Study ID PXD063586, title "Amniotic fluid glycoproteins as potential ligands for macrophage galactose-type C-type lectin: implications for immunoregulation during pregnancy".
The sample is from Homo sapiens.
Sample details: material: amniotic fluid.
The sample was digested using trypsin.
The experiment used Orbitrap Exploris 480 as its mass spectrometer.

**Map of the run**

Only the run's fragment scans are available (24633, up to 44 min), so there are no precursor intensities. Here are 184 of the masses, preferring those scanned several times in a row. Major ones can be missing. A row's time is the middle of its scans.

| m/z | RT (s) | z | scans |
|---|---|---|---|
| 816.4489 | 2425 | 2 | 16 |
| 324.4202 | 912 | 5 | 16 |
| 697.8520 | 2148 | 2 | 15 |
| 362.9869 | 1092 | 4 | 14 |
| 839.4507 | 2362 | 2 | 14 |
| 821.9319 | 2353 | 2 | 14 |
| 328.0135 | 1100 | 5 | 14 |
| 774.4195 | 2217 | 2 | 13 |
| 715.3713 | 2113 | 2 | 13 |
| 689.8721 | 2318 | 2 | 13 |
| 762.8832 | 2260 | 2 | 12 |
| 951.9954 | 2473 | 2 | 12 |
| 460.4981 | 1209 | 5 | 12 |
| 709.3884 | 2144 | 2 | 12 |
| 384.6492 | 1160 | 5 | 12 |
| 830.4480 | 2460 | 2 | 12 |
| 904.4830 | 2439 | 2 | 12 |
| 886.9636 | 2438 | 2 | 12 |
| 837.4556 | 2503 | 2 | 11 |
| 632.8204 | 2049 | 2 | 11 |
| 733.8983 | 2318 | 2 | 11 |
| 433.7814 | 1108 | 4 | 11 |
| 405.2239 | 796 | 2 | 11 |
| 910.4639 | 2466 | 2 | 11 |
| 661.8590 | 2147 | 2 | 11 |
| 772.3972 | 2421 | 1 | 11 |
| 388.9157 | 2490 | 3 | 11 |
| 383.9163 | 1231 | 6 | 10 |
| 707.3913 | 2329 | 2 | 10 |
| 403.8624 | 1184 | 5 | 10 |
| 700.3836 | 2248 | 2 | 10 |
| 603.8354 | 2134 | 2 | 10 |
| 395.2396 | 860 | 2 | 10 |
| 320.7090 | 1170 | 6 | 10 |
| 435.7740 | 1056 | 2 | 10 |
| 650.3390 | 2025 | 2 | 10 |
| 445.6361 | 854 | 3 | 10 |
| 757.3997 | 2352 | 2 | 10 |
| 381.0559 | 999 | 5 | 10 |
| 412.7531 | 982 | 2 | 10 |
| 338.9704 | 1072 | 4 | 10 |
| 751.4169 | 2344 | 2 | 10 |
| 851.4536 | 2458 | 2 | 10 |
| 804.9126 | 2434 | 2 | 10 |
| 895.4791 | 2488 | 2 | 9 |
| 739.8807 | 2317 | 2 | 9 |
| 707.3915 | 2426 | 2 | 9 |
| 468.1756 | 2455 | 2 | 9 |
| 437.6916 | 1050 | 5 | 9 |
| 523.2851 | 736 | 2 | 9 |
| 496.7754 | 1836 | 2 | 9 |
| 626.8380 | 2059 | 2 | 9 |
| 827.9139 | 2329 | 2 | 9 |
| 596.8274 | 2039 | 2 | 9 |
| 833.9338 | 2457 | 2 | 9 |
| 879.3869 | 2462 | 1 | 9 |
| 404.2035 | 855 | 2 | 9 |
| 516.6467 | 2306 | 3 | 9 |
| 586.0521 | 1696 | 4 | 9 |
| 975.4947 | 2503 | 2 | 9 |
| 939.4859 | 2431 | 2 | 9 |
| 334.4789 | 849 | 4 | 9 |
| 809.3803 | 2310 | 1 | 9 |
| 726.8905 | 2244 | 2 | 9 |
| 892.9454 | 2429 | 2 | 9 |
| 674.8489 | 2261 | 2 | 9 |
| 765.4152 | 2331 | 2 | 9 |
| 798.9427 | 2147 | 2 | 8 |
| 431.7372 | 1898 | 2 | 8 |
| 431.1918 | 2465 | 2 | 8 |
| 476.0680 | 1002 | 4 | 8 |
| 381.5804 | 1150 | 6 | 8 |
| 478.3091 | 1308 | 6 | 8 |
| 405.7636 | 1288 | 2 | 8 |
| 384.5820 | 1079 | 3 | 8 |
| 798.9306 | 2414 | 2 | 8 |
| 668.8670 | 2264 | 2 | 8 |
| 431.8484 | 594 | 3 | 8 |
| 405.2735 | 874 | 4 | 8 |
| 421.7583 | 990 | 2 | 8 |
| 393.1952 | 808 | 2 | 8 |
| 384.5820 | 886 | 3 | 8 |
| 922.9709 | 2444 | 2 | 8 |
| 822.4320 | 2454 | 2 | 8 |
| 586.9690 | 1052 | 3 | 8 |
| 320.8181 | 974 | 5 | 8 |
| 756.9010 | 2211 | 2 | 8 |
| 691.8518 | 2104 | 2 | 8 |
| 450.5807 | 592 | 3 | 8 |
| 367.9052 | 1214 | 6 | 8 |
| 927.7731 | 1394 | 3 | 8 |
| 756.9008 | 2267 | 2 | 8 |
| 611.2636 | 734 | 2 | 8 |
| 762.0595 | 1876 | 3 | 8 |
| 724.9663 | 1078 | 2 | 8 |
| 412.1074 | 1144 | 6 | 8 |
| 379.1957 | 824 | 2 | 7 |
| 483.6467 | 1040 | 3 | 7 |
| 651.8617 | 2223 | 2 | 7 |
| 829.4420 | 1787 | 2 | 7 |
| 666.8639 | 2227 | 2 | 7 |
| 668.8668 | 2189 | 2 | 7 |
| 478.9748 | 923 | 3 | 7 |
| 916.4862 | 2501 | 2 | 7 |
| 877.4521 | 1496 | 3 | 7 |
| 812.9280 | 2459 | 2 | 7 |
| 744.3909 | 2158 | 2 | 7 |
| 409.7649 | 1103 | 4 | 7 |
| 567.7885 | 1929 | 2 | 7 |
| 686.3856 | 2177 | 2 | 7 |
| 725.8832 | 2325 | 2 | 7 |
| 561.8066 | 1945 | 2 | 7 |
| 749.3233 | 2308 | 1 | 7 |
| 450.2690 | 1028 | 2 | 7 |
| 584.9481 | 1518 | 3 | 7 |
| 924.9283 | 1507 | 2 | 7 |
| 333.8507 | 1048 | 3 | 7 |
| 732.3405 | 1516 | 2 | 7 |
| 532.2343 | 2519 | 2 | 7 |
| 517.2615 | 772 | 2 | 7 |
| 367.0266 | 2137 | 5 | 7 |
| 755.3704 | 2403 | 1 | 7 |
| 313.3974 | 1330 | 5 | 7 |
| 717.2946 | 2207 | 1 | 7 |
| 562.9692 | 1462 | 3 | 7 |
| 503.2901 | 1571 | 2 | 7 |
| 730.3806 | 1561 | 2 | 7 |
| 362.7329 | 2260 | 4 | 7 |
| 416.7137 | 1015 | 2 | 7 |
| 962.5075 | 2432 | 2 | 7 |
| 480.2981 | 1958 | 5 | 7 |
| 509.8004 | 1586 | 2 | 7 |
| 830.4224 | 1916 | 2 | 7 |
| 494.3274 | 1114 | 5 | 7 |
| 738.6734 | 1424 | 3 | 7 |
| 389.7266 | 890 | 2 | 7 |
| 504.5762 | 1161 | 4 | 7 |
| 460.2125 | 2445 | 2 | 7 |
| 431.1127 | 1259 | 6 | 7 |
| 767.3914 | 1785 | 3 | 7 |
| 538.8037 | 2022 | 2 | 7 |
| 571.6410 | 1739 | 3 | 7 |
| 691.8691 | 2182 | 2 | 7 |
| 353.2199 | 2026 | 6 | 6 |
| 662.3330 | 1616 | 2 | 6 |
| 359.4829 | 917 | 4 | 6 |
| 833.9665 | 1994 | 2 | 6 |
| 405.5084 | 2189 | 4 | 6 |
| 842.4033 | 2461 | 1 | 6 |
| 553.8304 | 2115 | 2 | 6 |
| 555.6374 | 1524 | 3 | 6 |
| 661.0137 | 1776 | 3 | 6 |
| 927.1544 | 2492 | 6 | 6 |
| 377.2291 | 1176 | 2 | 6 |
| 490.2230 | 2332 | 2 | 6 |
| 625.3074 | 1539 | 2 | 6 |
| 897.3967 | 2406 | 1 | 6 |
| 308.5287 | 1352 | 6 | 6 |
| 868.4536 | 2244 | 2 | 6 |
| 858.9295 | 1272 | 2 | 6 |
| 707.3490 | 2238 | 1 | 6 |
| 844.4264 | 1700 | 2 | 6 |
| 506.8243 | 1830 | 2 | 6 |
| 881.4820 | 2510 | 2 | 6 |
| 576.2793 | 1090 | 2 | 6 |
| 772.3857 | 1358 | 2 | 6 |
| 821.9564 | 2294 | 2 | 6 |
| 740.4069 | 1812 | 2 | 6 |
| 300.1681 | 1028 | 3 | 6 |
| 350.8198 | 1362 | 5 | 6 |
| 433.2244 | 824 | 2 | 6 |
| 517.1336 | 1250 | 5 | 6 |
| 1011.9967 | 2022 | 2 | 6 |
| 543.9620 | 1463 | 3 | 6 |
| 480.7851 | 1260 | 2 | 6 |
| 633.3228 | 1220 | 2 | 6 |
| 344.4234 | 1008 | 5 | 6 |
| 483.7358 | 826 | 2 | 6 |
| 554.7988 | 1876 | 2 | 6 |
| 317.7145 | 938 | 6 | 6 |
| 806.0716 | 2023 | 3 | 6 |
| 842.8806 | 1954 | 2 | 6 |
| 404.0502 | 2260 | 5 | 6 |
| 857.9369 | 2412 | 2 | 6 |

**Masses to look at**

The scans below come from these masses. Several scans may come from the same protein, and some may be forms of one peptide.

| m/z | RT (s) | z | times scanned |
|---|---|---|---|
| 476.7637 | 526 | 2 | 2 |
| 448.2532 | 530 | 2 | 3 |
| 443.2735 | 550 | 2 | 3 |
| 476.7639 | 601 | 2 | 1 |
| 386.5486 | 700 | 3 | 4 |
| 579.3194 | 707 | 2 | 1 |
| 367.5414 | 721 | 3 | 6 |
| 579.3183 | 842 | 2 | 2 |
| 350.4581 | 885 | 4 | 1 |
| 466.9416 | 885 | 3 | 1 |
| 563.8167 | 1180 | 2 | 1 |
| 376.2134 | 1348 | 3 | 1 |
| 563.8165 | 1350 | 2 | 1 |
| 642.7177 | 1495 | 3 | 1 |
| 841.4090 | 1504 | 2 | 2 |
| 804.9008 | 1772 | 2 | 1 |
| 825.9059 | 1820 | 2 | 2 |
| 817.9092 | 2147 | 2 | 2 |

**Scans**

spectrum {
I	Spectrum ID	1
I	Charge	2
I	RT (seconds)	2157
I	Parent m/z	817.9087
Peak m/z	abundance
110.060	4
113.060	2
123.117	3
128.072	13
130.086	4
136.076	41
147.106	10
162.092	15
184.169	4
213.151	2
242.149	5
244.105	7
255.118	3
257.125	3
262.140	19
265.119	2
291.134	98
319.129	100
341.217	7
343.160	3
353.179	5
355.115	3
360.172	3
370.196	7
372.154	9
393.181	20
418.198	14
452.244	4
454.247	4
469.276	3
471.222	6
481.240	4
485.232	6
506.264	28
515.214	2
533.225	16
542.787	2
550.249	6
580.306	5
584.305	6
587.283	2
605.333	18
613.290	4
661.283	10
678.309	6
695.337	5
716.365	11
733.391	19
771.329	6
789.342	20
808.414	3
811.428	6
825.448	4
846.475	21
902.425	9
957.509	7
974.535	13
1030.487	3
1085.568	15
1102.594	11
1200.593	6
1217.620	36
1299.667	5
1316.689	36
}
Peak annotations: y1-NH3 = 130.086; Y immonium = 136.076; a1 = 162.092; int. QI = 242.149; int. QQ = 257.125; y2 = 262.140; a2 = 291.134; b2 = 319.129; int. IQV = 341.217; int. VDQ = 343.160; int. DQQ = 372.154; y3 = 393.181; b3 = 418.198; int. QIQV = 469.276; int. VDQQ = 471.222; int. DQQI = 485.232; y4 = 506.264; b4-H2O = 515.214; b4 = 533.225; y5 = 605.333; b5 = 661.283; y6-NH3 = 716.365; y6 = 733.391; b6-H2O = 771.329; b6 = 789.342; y7 = 846.475; b7 = 902.425; y8-NH3 = 957.509; y8 = 974.535; b8 = 1030.487; y9-NH3 = 1085.568; y9 = 1102.594; y10-NH3 = 1200.593; y10 = 1217.620; y11-NH3 = 1299.667; y11 = 1316.689
Peptide matches:
  [+26.0157]-YEVDQQIQVLMDK - likely, 80%
Source protein: Apolipoprotein B-100 (APOB, P04114), if the peptide is right

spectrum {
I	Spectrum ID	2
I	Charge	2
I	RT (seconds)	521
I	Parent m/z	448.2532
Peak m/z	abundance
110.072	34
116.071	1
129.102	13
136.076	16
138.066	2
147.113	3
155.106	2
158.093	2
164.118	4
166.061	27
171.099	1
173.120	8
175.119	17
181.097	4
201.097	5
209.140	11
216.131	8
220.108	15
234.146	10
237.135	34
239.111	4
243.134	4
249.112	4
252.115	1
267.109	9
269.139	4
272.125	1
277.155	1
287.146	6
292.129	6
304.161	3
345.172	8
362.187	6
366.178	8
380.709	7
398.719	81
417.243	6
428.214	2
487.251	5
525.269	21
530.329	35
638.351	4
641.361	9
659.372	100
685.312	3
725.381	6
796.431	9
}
Peak annotations: H immonium = 110.072; y1-NH3 = 158.093; y1 = 175.119; a2 = 209.140; b2 = 237.135; int. HE-CO = 239.111; int. EL = 243.134; int. HE = 267.109; y2 = 304.161; b3 = 366.178; y6++ = 398.719; y3 = 417.243; y4 = 530.329; y5-H2O = 641.361; y5 = 659.372; y6 = 796.431
Peptide matches:
  VHELIER - confident, 99%
Source protein: Apolipoprotein B-100 (APOB, P04114)
Likely co-fragmented peptide: SKAEAESLYQSK (3+, m/z 447.56): y1 = 147.113; y2 = 234.146; b5 = 487.251; y4 = 525.269; y5 = 638.351; y6 = 725.381

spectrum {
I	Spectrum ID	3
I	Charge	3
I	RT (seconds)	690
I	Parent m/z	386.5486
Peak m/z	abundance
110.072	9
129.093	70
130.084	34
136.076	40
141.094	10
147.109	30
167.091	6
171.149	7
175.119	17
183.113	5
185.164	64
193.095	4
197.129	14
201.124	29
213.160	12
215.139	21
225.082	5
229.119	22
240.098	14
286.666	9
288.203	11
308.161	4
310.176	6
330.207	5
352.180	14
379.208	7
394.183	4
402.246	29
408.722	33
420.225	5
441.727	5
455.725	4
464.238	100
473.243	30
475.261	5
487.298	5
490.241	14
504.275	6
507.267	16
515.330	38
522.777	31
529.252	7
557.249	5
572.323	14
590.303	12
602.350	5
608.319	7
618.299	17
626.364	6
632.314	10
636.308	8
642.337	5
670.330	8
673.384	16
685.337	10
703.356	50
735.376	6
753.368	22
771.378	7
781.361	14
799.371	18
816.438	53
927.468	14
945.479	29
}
Peak annotations: H immonium = 110.072; y1-NH3 = 130.084; Y immonium = 136.076; a2 = 185.164; int. VE-CO = 201.124; b2 = 213.160; int. VE = 229.119; y2 = 310.176; y5++ = 352.180; int. LAH[+57.0215] = 379.208; int. AH[+57.0215]Q = 394.183; y6++ = 408.722; y3-H2O = 420.225; y7-H2O++ = 464.238; y7++ = 473.243; int. LAH[+57.0215]Q = 507.267; y8++ = 522.777; int. AH[+57.0215]QY = 557.249; y4 = 632.314; y5 = 703.356; y6 = 816.438; y7-H2O = 927.468; y7 = 945.479
Peptide matches:
  LVELAH[+57.0215]QYK - likely, 75%
Source protein: Apolipoprotein B-100 (APOB, P04114), if the peptide is right

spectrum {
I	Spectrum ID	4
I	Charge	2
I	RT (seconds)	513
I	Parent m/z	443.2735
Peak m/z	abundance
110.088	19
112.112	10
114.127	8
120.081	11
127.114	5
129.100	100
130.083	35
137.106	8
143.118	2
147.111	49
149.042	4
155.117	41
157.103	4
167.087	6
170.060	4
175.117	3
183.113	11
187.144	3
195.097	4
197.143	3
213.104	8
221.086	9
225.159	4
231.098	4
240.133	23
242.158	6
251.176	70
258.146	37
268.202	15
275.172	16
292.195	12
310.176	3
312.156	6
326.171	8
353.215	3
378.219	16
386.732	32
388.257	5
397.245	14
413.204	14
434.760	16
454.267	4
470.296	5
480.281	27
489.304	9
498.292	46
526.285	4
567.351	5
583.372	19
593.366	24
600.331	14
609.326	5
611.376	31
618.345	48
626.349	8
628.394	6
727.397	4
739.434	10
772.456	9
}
Peak annotations: no assignments
Peptide matches: unassigned

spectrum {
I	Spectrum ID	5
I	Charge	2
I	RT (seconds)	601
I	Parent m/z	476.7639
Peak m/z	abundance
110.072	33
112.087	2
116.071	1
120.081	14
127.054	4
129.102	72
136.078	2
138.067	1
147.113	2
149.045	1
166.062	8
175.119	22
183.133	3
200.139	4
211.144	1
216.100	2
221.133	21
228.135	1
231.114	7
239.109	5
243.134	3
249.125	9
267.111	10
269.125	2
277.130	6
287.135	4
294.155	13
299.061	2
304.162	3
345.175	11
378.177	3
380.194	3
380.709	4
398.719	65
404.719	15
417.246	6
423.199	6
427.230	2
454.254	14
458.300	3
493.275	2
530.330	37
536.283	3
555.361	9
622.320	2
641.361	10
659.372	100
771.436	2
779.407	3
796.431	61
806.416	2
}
Relative to scan 2, the neutral mass is about 57.02 Da heavier. Shared peaks include that scan's y1, y2, y3, y4, y5, y6 and y6++. Shifted by that mass: scan 2's b2 to 294.155, b3 to 423.199.
Peak annotations: H immonium = 110.072; R-NH3 immonium = 112.087; a1 = 129.102; y1 = 175.119; int. EL = 243.134; int. HE = 267.111; y2-NH3 = 287.135; b2 = 294.155; y2 = 304.162; int. HEL = 380.194; y6++ = 398.719; y3 = 417.246; b3 = 423.199; int. HELI = 493.275; y4 = 530.330; b4 = 536.283; y5-H2O = 641.361; y5 = 659.372; y6-NH3 = 779.407; y6 = 796.431
Peptide matches:
  [+57.0215]-VHELIER - probable, 85%
Source protein: Apolipoprotein B-100 (APOB, P04114)

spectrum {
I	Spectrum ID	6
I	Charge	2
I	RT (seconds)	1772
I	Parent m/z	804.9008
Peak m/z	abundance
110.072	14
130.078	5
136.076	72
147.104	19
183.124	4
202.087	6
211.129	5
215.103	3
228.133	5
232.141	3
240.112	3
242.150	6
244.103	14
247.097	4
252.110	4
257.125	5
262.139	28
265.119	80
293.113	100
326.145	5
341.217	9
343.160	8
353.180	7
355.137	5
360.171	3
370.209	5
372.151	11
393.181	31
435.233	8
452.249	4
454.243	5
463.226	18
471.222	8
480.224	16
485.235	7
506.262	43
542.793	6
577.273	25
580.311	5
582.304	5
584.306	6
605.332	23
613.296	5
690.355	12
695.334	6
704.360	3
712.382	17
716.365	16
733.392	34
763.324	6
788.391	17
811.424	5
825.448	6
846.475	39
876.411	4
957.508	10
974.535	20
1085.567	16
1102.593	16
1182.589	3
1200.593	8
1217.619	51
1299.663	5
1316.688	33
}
Peak annotations: Y immonium = 136.076; int. VD = 215.103; int. QV = 228.133; int. QI = 242.150; int. QQ = 257.125; y2 = 262.139; a2 = 265.119; b2 = 293.113; int. IQV = 341.217; int. VDQ = 343.160; int. QQI = 370.209; int. DQQ = 372.151; y3 = 393.181; int. VDQQ = 471.222; int. DQQI = 485.235; y4 = 506.262; y9-H2O++ = 542.793; y5 = 605.332; y6-NH3 = 716.365; y6 = 733.392; b6 = 763.324; y7 = 846.475; b7 = 876.411; y8-NH3 = 957.508; y8 = 974.535; y9-NH3 = 1085.567; y9 = 1102.593; y10-NH3 = 1200.593; y10 = 1217.619; y11-NH3 = 1299.663; y11 = 1316.688
Peptide matches:
  YEVDQQIQVLMDK - confident, 99%
Source protein: Apolipoprotein B-100 (APOB, P04114)

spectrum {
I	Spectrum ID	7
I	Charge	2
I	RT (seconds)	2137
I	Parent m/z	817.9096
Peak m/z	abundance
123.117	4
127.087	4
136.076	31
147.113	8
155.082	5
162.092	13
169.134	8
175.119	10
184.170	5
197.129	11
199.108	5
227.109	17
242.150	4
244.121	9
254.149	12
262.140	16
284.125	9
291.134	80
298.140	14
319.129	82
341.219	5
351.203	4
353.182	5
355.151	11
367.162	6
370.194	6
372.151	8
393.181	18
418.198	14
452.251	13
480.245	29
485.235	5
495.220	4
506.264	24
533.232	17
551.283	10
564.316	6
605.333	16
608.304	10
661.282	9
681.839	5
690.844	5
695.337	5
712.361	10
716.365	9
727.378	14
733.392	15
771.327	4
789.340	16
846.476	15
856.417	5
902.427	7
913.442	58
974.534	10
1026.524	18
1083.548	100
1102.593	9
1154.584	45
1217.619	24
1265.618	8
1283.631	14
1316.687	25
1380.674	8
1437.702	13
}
Against scan 6, the neutral mass is about 26.02 Da heavier. The peaks in common include that scan's y4, y5, y6, y7, y8, y9, y10 and y11. Shifted by that mass: scan 6's b2 to 319.129, b6 to 789.340, b7 to 902.427.
Peak annotations: Y immonium = 136.076; y1 = 147.113; a1 = 162.092; int. QI = 242.150; y2 = 262.140; a2 = 291.134; b2 = 319.129; int. IQV = 341.219; int. DQQ = 372.151; y3 = 393.181; b3 = 418.198; int. DQQI = 485.235; y4 = 506.264; y5 = 605.333; b5 = 661.282; y6-NH3 = 716.365; y6 = 733.392; b6-H2O = 771.327; b6 = 789.340; y7 = 846.476; b7 = 902.427; y8 = 974.534; y9 = 1102.593; y10 = 1217.619; y11 = 1316.687
Peptide matches:
  [+26.0157]-YEVDQQIQVLMDK - probable, 90%
Source protein: Apolipoprotein B-100 (APOB, P04114)

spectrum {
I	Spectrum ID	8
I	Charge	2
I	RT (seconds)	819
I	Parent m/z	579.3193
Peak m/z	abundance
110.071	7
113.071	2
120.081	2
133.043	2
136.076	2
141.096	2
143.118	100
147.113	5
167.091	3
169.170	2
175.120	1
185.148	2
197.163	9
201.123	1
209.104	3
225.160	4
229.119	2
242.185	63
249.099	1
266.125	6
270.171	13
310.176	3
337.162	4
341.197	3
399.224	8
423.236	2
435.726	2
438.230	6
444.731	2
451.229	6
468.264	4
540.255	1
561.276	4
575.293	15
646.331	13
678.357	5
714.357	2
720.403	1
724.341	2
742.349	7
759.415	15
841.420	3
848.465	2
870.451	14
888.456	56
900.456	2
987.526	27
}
Peak annotations: H immonium = 110.071; Y immonium = 136.076; a1 = 143.118; y1 = 147.113; int. VE-CO = 201.123; int. AH = 209.104; int. VE = 229.119; a2 = 242.185; int. HQ = 266.125; y2 = 310.176; int. AHQ = 337.162; b3 = 399.224; y7-H2O++ = 435.726; y3 = 438.230; y7++ = 444.731; int. ELAH = 451.229; y4 = 575.293; y5 = 646.331; b6 = 720.403; y6 = 759.415; b7 = 848.465; y7-H2O = 870.451; y7 = 888.456; y8 = 987.526
Peptide matches:
  [+57.0215]-LVELAHQYK - probable, 85%
Source protein: Apolipoprotein B-100 (APOB, P04114)

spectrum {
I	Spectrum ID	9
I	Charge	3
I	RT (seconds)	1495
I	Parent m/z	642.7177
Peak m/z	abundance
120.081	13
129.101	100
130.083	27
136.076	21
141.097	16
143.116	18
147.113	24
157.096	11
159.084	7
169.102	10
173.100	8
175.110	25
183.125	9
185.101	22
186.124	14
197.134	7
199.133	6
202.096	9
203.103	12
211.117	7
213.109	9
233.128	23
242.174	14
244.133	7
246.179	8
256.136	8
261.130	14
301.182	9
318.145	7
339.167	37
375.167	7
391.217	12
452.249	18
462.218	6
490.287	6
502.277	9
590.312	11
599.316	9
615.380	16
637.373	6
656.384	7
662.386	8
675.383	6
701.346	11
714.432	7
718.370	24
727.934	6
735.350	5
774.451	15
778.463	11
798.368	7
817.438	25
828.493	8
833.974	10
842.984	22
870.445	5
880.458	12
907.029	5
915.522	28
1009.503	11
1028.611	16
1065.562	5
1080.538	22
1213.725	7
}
Peak annotations: y1-H2O = 129.101; y1 = 147.113; y2 = 246.179; y5 = 615.380; b11++ = 656.384; y11-H2O++ = 662.386; y12++ = 727.934; y13++ = 778.463; y7 = 828.493; y14-H2O++ = 833.974; y14++ = 842.984; y15++ = 907.029; y8 = 915.522; y9 = 1028.611; y10 = 1213.725
Peptide matches:
  LKETIQK[+57.0215]LSNVLQQVK - probable, 90%
Source protein: Apolipoprotein B-100 (APOB, P04114)

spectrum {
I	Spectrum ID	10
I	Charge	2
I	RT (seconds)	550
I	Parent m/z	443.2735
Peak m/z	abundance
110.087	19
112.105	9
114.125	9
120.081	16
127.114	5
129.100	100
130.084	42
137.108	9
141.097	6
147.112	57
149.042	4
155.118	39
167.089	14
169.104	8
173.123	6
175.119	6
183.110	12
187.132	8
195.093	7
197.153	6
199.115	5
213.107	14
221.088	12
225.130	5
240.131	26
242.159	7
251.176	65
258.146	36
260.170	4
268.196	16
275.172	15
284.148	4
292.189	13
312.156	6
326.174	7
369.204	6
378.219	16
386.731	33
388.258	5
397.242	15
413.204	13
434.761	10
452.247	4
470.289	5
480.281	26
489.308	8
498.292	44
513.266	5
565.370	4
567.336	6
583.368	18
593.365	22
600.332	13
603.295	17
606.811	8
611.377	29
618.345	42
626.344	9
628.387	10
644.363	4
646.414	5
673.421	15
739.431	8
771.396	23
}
Peak annotations: y1-NH3 = 130.084; y1 = 147.112; b2-NH3 = 251.176; y2-NH3 = 258.146; y2 = 275.172; y3 = 388.258; b3 = 397.242; precursor-NH3++ = 434.761; b4-H2O = 480.281; y4 = 489.308; b4 = 498.292; b5-H2O = 593.365; y5-H2O = 600.332; b5 = 611.377; y5 = 618.345; b6 = 739.431
Peptide matches:
  [+26.0157]-LKETIQK - probable, 90%
Source protein: Apolipoprotein B-100 (APOB, P04114) (or a close relative)

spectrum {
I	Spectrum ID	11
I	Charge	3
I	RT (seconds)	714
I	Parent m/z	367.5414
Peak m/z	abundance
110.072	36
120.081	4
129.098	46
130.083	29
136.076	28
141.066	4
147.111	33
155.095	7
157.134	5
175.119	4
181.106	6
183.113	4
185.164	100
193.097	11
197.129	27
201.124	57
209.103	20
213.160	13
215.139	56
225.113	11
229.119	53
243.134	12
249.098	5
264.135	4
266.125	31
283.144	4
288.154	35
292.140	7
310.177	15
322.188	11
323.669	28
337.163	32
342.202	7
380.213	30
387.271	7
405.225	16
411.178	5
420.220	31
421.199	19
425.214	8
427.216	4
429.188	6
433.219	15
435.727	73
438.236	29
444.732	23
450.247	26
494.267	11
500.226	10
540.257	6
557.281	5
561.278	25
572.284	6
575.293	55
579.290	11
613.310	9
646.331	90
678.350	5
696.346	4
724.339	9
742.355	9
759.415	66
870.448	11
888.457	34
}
Against scan 8, the neutral mass is about 57.02 Da lighter. Recurring here: scan 8's y1, y2, y3, y4, y5, y6, y7 and y7++. Moved by the same mass: that scan's b3 to 342.202.
Peak annotations: H immonium = 110.072; Y immonium = 136.076; y1 = 147.111; int. AH-CO = 181.106; a2 = 185.164; int. VE-CO = 201.124; int. AH = 209.103; b2 = 213.160; int. EL-CO = 215.139; int. VE = 229.119; int. EL = 243.134; int. HQ = 266.125; y2 = 310.177; int. LAH = 322.188; y5++ = 323.669; int. AHQ = 337.163; b3 = 342.202; y6++ = 380.213; int. HQY = 429.188; y7-H2O++ = 435.727; y3 = 438.236; y7++ = 444.732; int. LAHQ = 450.247; y8++ = 494.267; int. AHQY = 500.226; y4-H2O = 557.281; y4 = 575.293; y5 = 646.331; y6 = 759.415; y7-H2O = 870.448; y7 = 888.457
Peptide matches:
  LVELAHQYK - confident, 99%
Source protein: Apolipoprotein B-100 (APOB, P04114)

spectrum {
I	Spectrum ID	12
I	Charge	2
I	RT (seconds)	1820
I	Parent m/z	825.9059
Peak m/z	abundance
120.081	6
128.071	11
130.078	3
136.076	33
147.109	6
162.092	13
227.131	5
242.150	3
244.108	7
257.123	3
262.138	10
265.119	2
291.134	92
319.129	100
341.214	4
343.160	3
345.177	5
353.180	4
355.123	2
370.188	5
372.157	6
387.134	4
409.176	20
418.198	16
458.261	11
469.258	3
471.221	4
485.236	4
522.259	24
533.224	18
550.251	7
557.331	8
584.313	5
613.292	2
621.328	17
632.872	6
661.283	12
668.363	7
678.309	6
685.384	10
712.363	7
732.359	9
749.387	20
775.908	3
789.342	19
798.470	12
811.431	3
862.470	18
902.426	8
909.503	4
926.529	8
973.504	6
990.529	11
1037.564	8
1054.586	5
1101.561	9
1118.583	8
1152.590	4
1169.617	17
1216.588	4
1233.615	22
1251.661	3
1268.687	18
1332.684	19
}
Relative to scan 7, the neutral mass is about 15.99 Da heavier. Shared peaks include scan 7's b2, b3, b5, b6, b7 and y2. Shifted by that mass: scan 7's y3 to 409.176, y4 to 522.259, y5 to 621.328, y6 to 749.387, y7 to 862.470.
Peak annotations: Y immonium = 136.076; a1 = 162.092; int. QI = 242.150; int. QQ = 257.123; y2 = 262.138; a2 = 291.134; b2 = 319.129; int. VDQ = 343.160; y3-CH4SO = 345.177; y3 = 409.176; b3 = 418.198; y4-CH4SO = 458.261; int. VDQQ = 471.221; int. DQQI = 485.236; y4 = 522.259; b4 = 533.224; y5-CH4SO = 557.331; y5 = 621.328; b5 = 661.283; y6-CH4SO = 685.384; y6-NH3 = 732.359; y6 = 749.387; b6 = 789.342; y7-CH4SO = 798.470; y7 = 862.470; b7 = 902.426; y8-CH4SO = 926.529; y8-NH3 = 973.504; y8 = 990.529; y9-CH4SO = 1054.586; y9-NH3 = 1101.561; y9 = 1118.583; y10-CH4SO = 1169.617; y10-NH3 = 1216.588; y10 = 1233.615; y11-CH4SO = 1268.687; y11 = 1332.684
Peptide matches:
  [+26.0157]-YEVDQQIQVLM[+15.9949]DK - probable, 90%
Source protein: Apolipoprotein B-100 (APOB, P04114)

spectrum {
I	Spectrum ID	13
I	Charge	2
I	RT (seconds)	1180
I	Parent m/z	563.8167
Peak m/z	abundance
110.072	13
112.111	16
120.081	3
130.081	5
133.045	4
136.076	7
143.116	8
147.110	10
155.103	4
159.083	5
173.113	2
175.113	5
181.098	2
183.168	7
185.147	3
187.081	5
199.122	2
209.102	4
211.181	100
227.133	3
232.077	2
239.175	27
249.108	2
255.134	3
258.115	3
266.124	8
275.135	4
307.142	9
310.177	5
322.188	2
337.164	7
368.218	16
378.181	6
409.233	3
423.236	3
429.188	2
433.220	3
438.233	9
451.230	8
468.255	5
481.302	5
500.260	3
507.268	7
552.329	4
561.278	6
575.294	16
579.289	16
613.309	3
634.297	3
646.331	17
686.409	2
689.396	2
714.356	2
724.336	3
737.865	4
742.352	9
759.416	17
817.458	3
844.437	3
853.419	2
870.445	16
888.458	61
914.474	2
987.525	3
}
Against scan 11, this peptide measures about 26.02 Da heavier. Shared peaks include that scan's y2, y3, y4, y5, y6 and y7. Moved by the same mass: that scan's b2 to 239.175, b3 to 368.218.
Peak annotations: H immonium = 110.072; a1 = 112.111; Y immonium = 136.076; int. AH = 209.102; a2 = 211.181; b2 = 239.175; int. HQ = 266.124; y2 = 310.177; int. LAH = 322.188; int. AHQ = 337.164; b3 = 368.218; b7++ = 409.233; int. HQY = 429.188; y3 = 438.233; int. ELAH = 451.230; b4 = 481.302; y4 = 575.294; y5 = 646.331; b6 = 689.396; y6 = 759.416; b7 = 817.458; y7-H2O = 870.445; y7 = 888.458; y8 = 987.525
Peptide matches:
  [+26.0157]-LVELAHQYK - likely, 80%
Source protein: Apolipoprotein B-100 (APOB, P04114), if the peptide is right

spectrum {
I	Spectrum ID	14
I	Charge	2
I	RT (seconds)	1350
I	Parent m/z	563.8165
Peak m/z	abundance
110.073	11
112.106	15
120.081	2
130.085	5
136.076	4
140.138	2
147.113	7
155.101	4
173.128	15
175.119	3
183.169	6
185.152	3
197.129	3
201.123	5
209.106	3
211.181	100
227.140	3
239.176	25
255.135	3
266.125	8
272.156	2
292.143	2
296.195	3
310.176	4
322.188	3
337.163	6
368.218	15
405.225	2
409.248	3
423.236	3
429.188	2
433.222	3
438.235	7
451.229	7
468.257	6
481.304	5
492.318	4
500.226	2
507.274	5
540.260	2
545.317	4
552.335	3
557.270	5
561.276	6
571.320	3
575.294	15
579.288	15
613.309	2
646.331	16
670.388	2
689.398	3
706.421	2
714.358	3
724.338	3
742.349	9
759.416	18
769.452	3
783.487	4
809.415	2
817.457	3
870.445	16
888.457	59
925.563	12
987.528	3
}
Against scan 11, this peptide measures about 26.02 Da heavier. Recurring here: scan 11's y1, y2, y3, y4, y5, y6 and y7. Shifted by that mass: scan 11's b2 to 239.176, b3 to 368.218.
Peak annotations: H immonium = 110.073; y1-NH3 = 130.085; Y immonium = 136.076; y1 = 147.113; a2 = 211.181; b2 = 239.176; int. HQ = 266.125; y2 = 310.176; int. LAH = 322.188; int. AHQ = 337.163; b3 = 368.218; int. HQY = 429.188; y3 = 438.235; int. ELAH = 451.229; b4 = 481.304; int. AHQY = 500.226; b5 = 552.335; y4 = 575.294; y5 = 646.331; b6 = 689.398; y6 = 759.416; b7 = 817.457; y7-H2O = 870.445; y7 = 888.457; y8 = 987.528
Peptide matches:
  [+26.0157]-LVELAHQYK - likely, 80%
Source protein: Apolipoprotein B-100 (APOB, P04114), if the peptide is right

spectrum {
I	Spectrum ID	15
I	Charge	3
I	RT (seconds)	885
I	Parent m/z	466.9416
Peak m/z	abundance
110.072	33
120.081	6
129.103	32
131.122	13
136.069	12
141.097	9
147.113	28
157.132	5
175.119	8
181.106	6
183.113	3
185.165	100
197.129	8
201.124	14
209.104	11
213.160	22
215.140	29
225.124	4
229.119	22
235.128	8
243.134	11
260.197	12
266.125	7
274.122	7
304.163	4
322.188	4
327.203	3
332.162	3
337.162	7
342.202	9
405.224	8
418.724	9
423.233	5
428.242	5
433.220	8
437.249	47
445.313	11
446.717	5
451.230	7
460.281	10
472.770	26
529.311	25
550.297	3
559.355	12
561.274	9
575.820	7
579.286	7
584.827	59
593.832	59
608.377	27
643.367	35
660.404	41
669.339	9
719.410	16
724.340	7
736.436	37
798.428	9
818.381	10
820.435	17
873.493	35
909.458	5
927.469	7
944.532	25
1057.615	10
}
Against scan 11, this peptide measures about 298.20 Da heavier. The peaks in common include that scan's b2, b3 and y1. Moved by the same mass, divided by the ion's charge: scan 11's y2 to 608.377 (y4 here), y3 to 736.436 (y5 here), y4 to 873.493 (y6 here), y5 to 944.532 (y7 here), y5++ to 472.770 (y7++ here).
Peak annotations: H immonium = 110.072; y1-H2O = 129.103; y1 = 147.113; a2 = 185.165; int. VE-CO = 201.124; int. AH = 209.104; b2 = 213.160; int. EL-CO = 215.140; int. EL-H2O = 225.124; int. VE = 229.119; int. EL = 243.134; y2 = 260.197; int. HQ = 266.125; int. LAH = 322.188; int. AHQ = 337.162; b3 = 342.202; y6++ = 437.249; y3 = 445.313; int. ELAH = 451.230; y7++ = 472.770; y8++ = 529.311; y9-H2O++ = 584.827; y9++ = 593.832; y4 = 608.377; y10++ = 643.367; y5-NH3 = 719.410; y5 = 736.436; y6 = 873.493; y7 = 944.532; y8 = 1057.615
Peptide matches:
  LVELAHQYK[+57.0215]LK - probable, 90%
Source protein: Apolipoprotein B-100 (APOB, P04114)

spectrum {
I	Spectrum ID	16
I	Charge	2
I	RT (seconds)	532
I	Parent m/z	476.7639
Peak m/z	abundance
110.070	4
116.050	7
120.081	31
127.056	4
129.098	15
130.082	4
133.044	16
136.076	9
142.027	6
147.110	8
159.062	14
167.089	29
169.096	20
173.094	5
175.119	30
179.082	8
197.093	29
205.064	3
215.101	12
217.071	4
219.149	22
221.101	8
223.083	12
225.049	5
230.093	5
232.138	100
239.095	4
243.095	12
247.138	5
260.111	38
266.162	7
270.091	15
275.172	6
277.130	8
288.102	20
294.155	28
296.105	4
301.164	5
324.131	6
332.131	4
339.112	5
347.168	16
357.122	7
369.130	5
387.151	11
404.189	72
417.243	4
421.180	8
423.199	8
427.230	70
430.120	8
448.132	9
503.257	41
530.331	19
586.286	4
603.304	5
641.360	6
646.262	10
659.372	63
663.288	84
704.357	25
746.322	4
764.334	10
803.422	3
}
Same precursor as scan 5. A modification may sit on another residue here, which would move the fragments between the two sites. Recurring here: that scan's b2, b3, y1, y3, y4 and y5.
Peak annotations: H immonium = 110.070; y1 = 175.119; a2 = 266.162; b2 = 294.155; y3 = 417.243; b3 = 423.199; y6++ = 427.230; y4 = 530.331; y5-H2O = 641.360; y5 = 659.372
Peptide matches:
  VH[+57.0215]ELIER - probable, 90%
Source protein: Apolipoprotein B-100 (APOB, P04114)

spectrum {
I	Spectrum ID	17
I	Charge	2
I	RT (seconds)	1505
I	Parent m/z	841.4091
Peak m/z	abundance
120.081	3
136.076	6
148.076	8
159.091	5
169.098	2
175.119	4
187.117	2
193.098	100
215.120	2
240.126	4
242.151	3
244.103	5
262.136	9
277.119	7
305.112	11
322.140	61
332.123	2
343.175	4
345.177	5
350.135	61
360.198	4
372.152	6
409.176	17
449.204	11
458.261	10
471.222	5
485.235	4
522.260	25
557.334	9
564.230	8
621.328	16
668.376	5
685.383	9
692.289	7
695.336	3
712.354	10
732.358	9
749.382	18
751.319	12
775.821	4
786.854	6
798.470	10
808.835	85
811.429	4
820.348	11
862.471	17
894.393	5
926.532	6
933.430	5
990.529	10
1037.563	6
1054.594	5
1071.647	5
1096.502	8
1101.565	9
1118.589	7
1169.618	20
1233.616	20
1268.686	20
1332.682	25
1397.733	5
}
Against scan 12, the neutral mass is about 31.01 Da heavier. Recurring here: that scan's y4, y5, y6, y7, y8, y9, y10 and y11. Shifted by that mass: that scan's b2 to 350.135, b3 to 449.204, b4 to 564.230, b5 to 692.289, b6 to 820.348.
Peak annotations: Y immonium = 136.076; a1 = 193.098; int. QI = 242.151; y2 = 262.136; a2 = 322.140; b2-H2O = 332.123; y3-CH4SO = 345.177; b2 = 350.135; int. VLM[+15.9949] = 360.198; int. DQQ = 372.152; y3 = 409.176; b3 = 449.204; y4-CH4SO = 458.261; int. VDQQ = 471.222; int. DQQI = 485.235; y4 = 522.260; y5-CH4SO = 557.334; b4 = 564.230; y5 = 621.328; b5 = 692.289; y6-NH3 = 732.358; y6 = 749.382; y7-CH4SO = 798.470; b6 = 820.348; y7 = 862.471; y8-CH4SO = 926.532; b7 = 933.430; y8 = 990.529; y9-CH4SO = 1054.594; y9-NH3 = 1101.565; y9 = 1118.589; y10-CH4SO = 1169.618; y10 = 1233.616; y11-CH4SO = 1268.686; y11 = 1332.682; y12-CH4SO = 1397.733
Peptide matches:
  [+57.0215]-YEVDQQIQVLM[+15.9949]DK - possible, 50%
  YE[+57.0215]VDQQIQVLM[+15.9949]DK - unlikely, 20%
The doubt is over which residue is modified.
Source protein: Apolipoprotein B-100 (APOB, P04114), if the peptide is right

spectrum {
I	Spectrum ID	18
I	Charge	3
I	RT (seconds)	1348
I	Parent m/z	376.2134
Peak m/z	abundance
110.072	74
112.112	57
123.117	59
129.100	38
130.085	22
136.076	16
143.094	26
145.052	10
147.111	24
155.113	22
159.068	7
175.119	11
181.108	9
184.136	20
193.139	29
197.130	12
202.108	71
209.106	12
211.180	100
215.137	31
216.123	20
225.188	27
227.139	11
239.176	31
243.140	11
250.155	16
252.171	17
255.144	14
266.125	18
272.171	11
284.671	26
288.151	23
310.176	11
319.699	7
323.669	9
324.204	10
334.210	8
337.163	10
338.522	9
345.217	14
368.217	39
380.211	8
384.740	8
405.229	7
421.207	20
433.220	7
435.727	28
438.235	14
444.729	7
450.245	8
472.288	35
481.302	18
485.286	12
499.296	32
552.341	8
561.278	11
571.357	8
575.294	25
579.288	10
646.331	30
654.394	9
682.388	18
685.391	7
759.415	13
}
Compared with scan 11, the neutral mass is about 26.02 Da heavier. Recurring here: that scan's y2, y3, y4, y5, y5++, y6, y6++ and y7++. Shifted by that mass: that scan's b2 to 239.176, b3 to 368.217.
Peak annotations: H immonium = 110.072; a1 = 112.112; y1-NH3 = 130.085; Y immonium = 136.076; y1 = 147.111; a2 = 211.180; b2 = 239.176; int. HQ = 266.125; y4++ = 288.151; y2 = 310.176; y5++ = 323.669; int. AHQ = 337.163; b3 = 368.217; y6++ = 380.211; y3-NH3 = 421.207; y7-H2O++ = 435.727; y3 = 438.235; y7++ = 444.729; int. LAHQ = 450.245; b4 = 481.302; b5 = 552.341; y4 = 575.294; y5 = 646.331; y6 = 759.415
Peptide matches:
  [+26.0157]-LVELAHQYK - probable, 90%
Source protein: Apolipoprotein B-100 (APOB, P04114)

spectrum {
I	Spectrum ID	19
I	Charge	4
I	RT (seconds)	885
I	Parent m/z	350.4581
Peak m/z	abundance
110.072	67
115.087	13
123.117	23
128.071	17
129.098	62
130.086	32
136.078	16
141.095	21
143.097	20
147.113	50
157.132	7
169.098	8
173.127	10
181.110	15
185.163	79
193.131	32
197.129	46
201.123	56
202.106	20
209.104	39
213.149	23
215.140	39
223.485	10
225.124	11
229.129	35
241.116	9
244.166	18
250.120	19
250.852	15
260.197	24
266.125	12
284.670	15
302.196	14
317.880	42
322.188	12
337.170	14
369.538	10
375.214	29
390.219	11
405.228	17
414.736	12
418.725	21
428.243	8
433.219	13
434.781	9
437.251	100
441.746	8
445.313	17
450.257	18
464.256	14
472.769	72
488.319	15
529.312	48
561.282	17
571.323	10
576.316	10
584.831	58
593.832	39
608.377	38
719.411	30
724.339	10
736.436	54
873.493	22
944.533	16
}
Same neutral mass as scan 15, at another charge and at about the same time. Recurring here: that scan's y4, y5, y6, y6++, y7, y7++, y8++ and y9++.
Peak annotations: H immonium = 110.072; y1-NH3 = 130.086; Y immonium = 136.078; y1 = 147.113; int. AH-CO = 181.110; a2 = 185.163; int. AH = 209.104; y2 = 260.197; int. HQ = 266.125; y10++++ = 322.188; y6++ = 437.251; y3 = 445.313; y7-NH3++ = 464.256; y7++ = 472.769; y8++ = 529.312; y9-H2O++ = 584.831; y9++ = 593.832; y4 = 608.377; y5-NH3 = 719.411; y5 = 736.436; y6 = 873.493; y7 = 944.533
Peptide matches:
  LVELAHQYK[+57.0215]LK - probable, 90%
Source protein: Apolipoprotein B-100 (APOB, P04114)

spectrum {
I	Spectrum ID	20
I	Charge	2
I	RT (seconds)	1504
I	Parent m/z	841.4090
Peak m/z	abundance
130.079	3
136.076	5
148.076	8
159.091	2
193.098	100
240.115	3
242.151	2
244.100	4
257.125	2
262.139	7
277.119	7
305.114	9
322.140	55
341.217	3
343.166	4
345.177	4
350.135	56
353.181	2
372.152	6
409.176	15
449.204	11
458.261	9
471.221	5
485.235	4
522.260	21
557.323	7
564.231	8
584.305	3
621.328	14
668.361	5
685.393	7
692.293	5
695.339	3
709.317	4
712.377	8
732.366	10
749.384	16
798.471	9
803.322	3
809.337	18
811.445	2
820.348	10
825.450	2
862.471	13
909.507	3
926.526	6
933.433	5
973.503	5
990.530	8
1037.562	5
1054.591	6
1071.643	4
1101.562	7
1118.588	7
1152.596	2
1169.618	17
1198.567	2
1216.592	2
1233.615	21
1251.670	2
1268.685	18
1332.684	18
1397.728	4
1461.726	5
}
Against scan 12, this peptide measures about 31.01 Da heavier. Recurring here: scan 12's y4, y5, y6, y7, y8, y9, y10 and y11. Moved by the same mass: that scan's b2 to 350.135, b3 to 449.204, b4 to 564.231, b5 to 692.293, b6 to 820.348.
Peak annotations: Y immonium = 136.076; a1 = 193.098; int. QI = 242.151; int. QQ = 257.125; y2 = 262.139; a2 = 322.140; int. IQV = 341.217; y3-CH4SO = 345.177; b2 = 350.135; int. DQQ = 372.152; y3 = 409.176; b3 = 449.204; y4-CH4SO = 458.261; int. VDQQ = 471.221; int. DQQI = 485.235; y4 = 522.260; b4 = 564.231; y5 = 621.328; y6-CH4SO = 685.393; b5 = 692.293; y6-NH3 = 732.366; y6 = 749.384; y7-CH4SO = 798.471; b6-NH3 = 803.322; b6 = 820.348; y7 = 862.471; y8-CH4SO = 926.526; b7 = 933.433; y8-NH3 = 973.503; y8 = 990.530; y9-CH4SO = 1054.591; y9-NH3 = 1101.562; y9 = 1118.588; y10-CH4SO = 1169.618; y10-NH3 = 1216.592; y10 = 1233.615; y11-CH4SO = 1268.685; y11 = 1332.684; y12-CH4SO = 1397.728; y12 = 1461.726
Peptide matches:
  [+57.0215]-YEVDQQIQVLM[+15.9949]DK - likely, 80%
Source protein: Apolipoprotein B-100 (APOB, P04114), if the peptide is right

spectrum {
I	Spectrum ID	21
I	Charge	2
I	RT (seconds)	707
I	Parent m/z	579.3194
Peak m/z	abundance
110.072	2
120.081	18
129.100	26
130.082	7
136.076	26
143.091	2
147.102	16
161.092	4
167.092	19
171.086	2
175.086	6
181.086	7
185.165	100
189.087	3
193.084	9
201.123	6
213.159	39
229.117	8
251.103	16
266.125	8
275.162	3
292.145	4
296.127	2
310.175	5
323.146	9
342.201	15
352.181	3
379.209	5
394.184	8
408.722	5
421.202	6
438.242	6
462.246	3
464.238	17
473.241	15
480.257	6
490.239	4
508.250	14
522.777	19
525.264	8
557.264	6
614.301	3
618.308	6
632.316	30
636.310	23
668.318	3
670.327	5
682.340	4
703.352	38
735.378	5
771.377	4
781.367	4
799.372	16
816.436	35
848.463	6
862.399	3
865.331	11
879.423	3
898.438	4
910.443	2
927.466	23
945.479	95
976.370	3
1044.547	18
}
Compared with scan 11, the neutral mass is about 57.02 Da heavier. Recurring here: that scan's b2, b3 and y2. Moved by the same mass, divided by the ion's charge: that scan's y4 to 632.316, y5 to 703.352, y5++ to 352.181, y6 to 816.436, y6++ to 408.722.
Peak annotations: H immonium = 110.072; Y immonium = 136.076; a2 = 185.165; int. VE-CO = 201.123; b2 = 213.159; int. VE = 229.117; int. AH[+57.0215] = 266.125; y2 = 310.175; int. H[+57.0215]Q = 323.146; b3 = 342.201; y5++ = 352.181; int. LAH[+57.0215] = 379.209; int. AH[+57.0215]Q = 394.184; y6++ = 408.722; y7-H2O++ = 464.238; y7++ = 473.241; int. ELAH[+57.0215] = 508.250; y8++ = 522.777; y4-H2O = 614.301; y4 = 632.316; y5 = 703.352; y6 = 816.436; b7 = 848.463; y7-H2O = 927.466; y7 = 945.479; y8 = 1044.547
Peptide matches:
  LVELAH[+57.0215]QYK - likely, 75%
Source protein: Apolipoprotein B-100 (APOB, P04114), if the peptide is right

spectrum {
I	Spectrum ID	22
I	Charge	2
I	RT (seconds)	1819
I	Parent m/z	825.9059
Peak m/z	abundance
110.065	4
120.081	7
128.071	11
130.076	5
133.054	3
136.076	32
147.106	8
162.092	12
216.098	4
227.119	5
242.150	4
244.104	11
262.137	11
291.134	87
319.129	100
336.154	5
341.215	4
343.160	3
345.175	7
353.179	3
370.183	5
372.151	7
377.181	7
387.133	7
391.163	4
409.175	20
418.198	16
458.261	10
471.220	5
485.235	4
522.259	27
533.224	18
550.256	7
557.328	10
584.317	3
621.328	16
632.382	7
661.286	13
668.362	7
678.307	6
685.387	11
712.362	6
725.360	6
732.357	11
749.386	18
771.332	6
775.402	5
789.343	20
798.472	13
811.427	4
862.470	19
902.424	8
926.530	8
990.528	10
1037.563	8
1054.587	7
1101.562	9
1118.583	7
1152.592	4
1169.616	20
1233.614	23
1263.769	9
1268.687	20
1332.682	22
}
The same precursor as scan 12 and at about the same time. The peaks in common include that scan's y4, y5, y6, y7, y8, y9, y10 and y11.
Peak annotations: Y immonium = 136.076; a1 = 162.092; int. QI = 242.150; y2 = 262.137; a2 = 291.134; b2 = 319.129; int. VDQ = 343.160; y3-CH4SO = 345.175; int. DQQ = 372.151; y3-H2O = 391.163; y3 = 409.175; b3 = 418.198; y4-CH4SO = 458.261; int. VDQQ = 471.220; int. DQQI = 485.235; y4 = 522.259; b4 = 533.224; y5-CH4SO = 557.328; y5 = 621.328; b5 = 661.286; y6-CH4SO = 685.387; y6-NH3 = 732.357; y6 = 749.386; b6-H2O = 771.332; b6 = 789.343; y7-CH4SO = 798.472; y7 = 862.470; b7 = 902.424; y8-CH4SO = 926.530; y8 = 990.528; y9-CH4SO = 1054.587; y9-NH3 = 1101.562; y9 = 1118.583; y10-CH4SO = 1169.616; y10 = 1233.614; y11-CH4SO = 1268.687; y11 = 1332.682
Peptide matches:
  [+26.0157]-YEVDQQIQVLM[+15.9949]DK - probable, 90%
Source protein: Apolipoprotein B-100 (APOB, P04114)

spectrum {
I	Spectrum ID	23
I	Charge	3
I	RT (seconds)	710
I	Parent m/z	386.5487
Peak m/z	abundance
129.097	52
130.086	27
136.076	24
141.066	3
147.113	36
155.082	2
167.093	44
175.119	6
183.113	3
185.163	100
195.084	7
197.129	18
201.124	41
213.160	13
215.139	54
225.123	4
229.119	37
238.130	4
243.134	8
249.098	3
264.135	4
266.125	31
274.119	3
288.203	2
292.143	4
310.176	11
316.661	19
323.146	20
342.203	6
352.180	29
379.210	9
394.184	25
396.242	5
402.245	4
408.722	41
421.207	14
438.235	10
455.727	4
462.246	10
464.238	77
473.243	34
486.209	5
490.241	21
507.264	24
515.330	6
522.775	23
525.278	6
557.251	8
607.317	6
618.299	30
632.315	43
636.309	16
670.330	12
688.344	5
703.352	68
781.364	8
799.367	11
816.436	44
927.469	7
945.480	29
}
The same neutral mass as scan 8, in a different charge state, but 2 min earlier. A modification may sit on another residue here, which would move the fragments between the two sites. Recurring here: scan 8's y1, y2 and y3.
Peak annotations: y1-NH3 = 130.086; Y immonium = 136.076; y1 = 147.113; a2 = 185.163; int. VE-CO = 201.124; b2 = 213.160; int. EL-CO = 215.139; int. EL-H2O = 225.123; int. VE = 229.119; int. AH[+57.0215]-CO = 238.130; int. EL = 243.134; int. AH[+57.0215] = 266.125; y2 = 310.176; y4++ = 316.661; int. H[+57.0215]Q = 323.146; b3 = 342.203; y5++ = 352.180; int. LAH[+57.0215] = 379.210; int. AH[+57.0215]Q = 394.184; y6++ = 408.722; y3-NH3 = 421.207; y3 = 438.235; y7-H2O++ = 464.238; y7++ = 473.243; int. H[+57.0215]QY = 486.209; int. LAH[+57.0215]Q = 507.264; y8++ = 522.775; int. AH[+57.0215]QY = 557.251; y4 = 632.315; y5 = 703.352; y6 = 816.436; y7-H2O = 927.469; y7 = 945.480
Peptide matches:
  LVELAH[+57.0215]QYK - probable, 90%
Source protein: Apolipoprotein B-100 (APOB, P04114)

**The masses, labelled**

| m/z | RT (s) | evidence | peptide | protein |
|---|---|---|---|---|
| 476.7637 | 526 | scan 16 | VH[+57.0215]ELIER | APOB |
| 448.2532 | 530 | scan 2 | VHELIER | APOB |
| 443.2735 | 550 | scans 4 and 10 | [+26.0157]-LKETIQK | APOB (or a close relative) |
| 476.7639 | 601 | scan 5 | [+57.0215]-VHELIER | APOB |
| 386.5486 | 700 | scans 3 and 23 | LVELAH[+57.0215]QYK | APOB |
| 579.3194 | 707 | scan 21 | LVELAH[+57.0215]QYK (uncertain) | APOB, if the peptide is right |
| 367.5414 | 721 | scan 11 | LVELAHQYK | APOB |
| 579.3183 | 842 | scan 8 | [+57.0215]-LVELAHQYK | APOB |
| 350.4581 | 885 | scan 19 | LVELAHQYK[+57.0215]LK | APOB |
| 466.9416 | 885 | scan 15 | LVELAHQYK[+57.0215]LK | APOB |
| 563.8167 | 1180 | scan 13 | [+26.0157]-LVELAHQYK (uncertain) | APOB, if the peptide is right |
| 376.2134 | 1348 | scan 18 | [+26.0157]-LVELAHQYK | APOB |
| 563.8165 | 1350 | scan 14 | [+26.0157]-LVELAHQYK (uncertain) | APOB, if the peptide is right |
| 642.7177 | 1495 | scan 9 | LKETIQK[+57.0215]LSNVLQQVK | APOB |
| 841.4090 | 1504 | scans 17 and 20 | [+57.0215]-YEVDQQIQVLM[+15.9949]DK (uncertain) | APOB, if the peptide is right |
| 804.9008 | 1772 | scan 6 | YEVDQQIQVLMDK | APOB |
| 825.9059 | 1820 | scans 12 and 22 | [+26.0157]-YEVDQQIQVLM[+15.9949]DK | APOB |
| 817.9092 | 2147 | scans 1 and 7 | [+26.0157]-YEVDQQIQVLMDK | APOB |

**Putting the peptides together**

- Scans 2, 5, 6, 7, 8, 9, 10, 11, 12, 15, 16, 18, 19, 22 and 23: 6 peptides of Apolipoprotein B-100 (APOB, P04114). These scans cover residues 2341-2385 of its 4563 residues. 1 of the peptides could also come from a close relative. Scans 1, 3, 13, 14, 17, 20 and 21 may belong here too.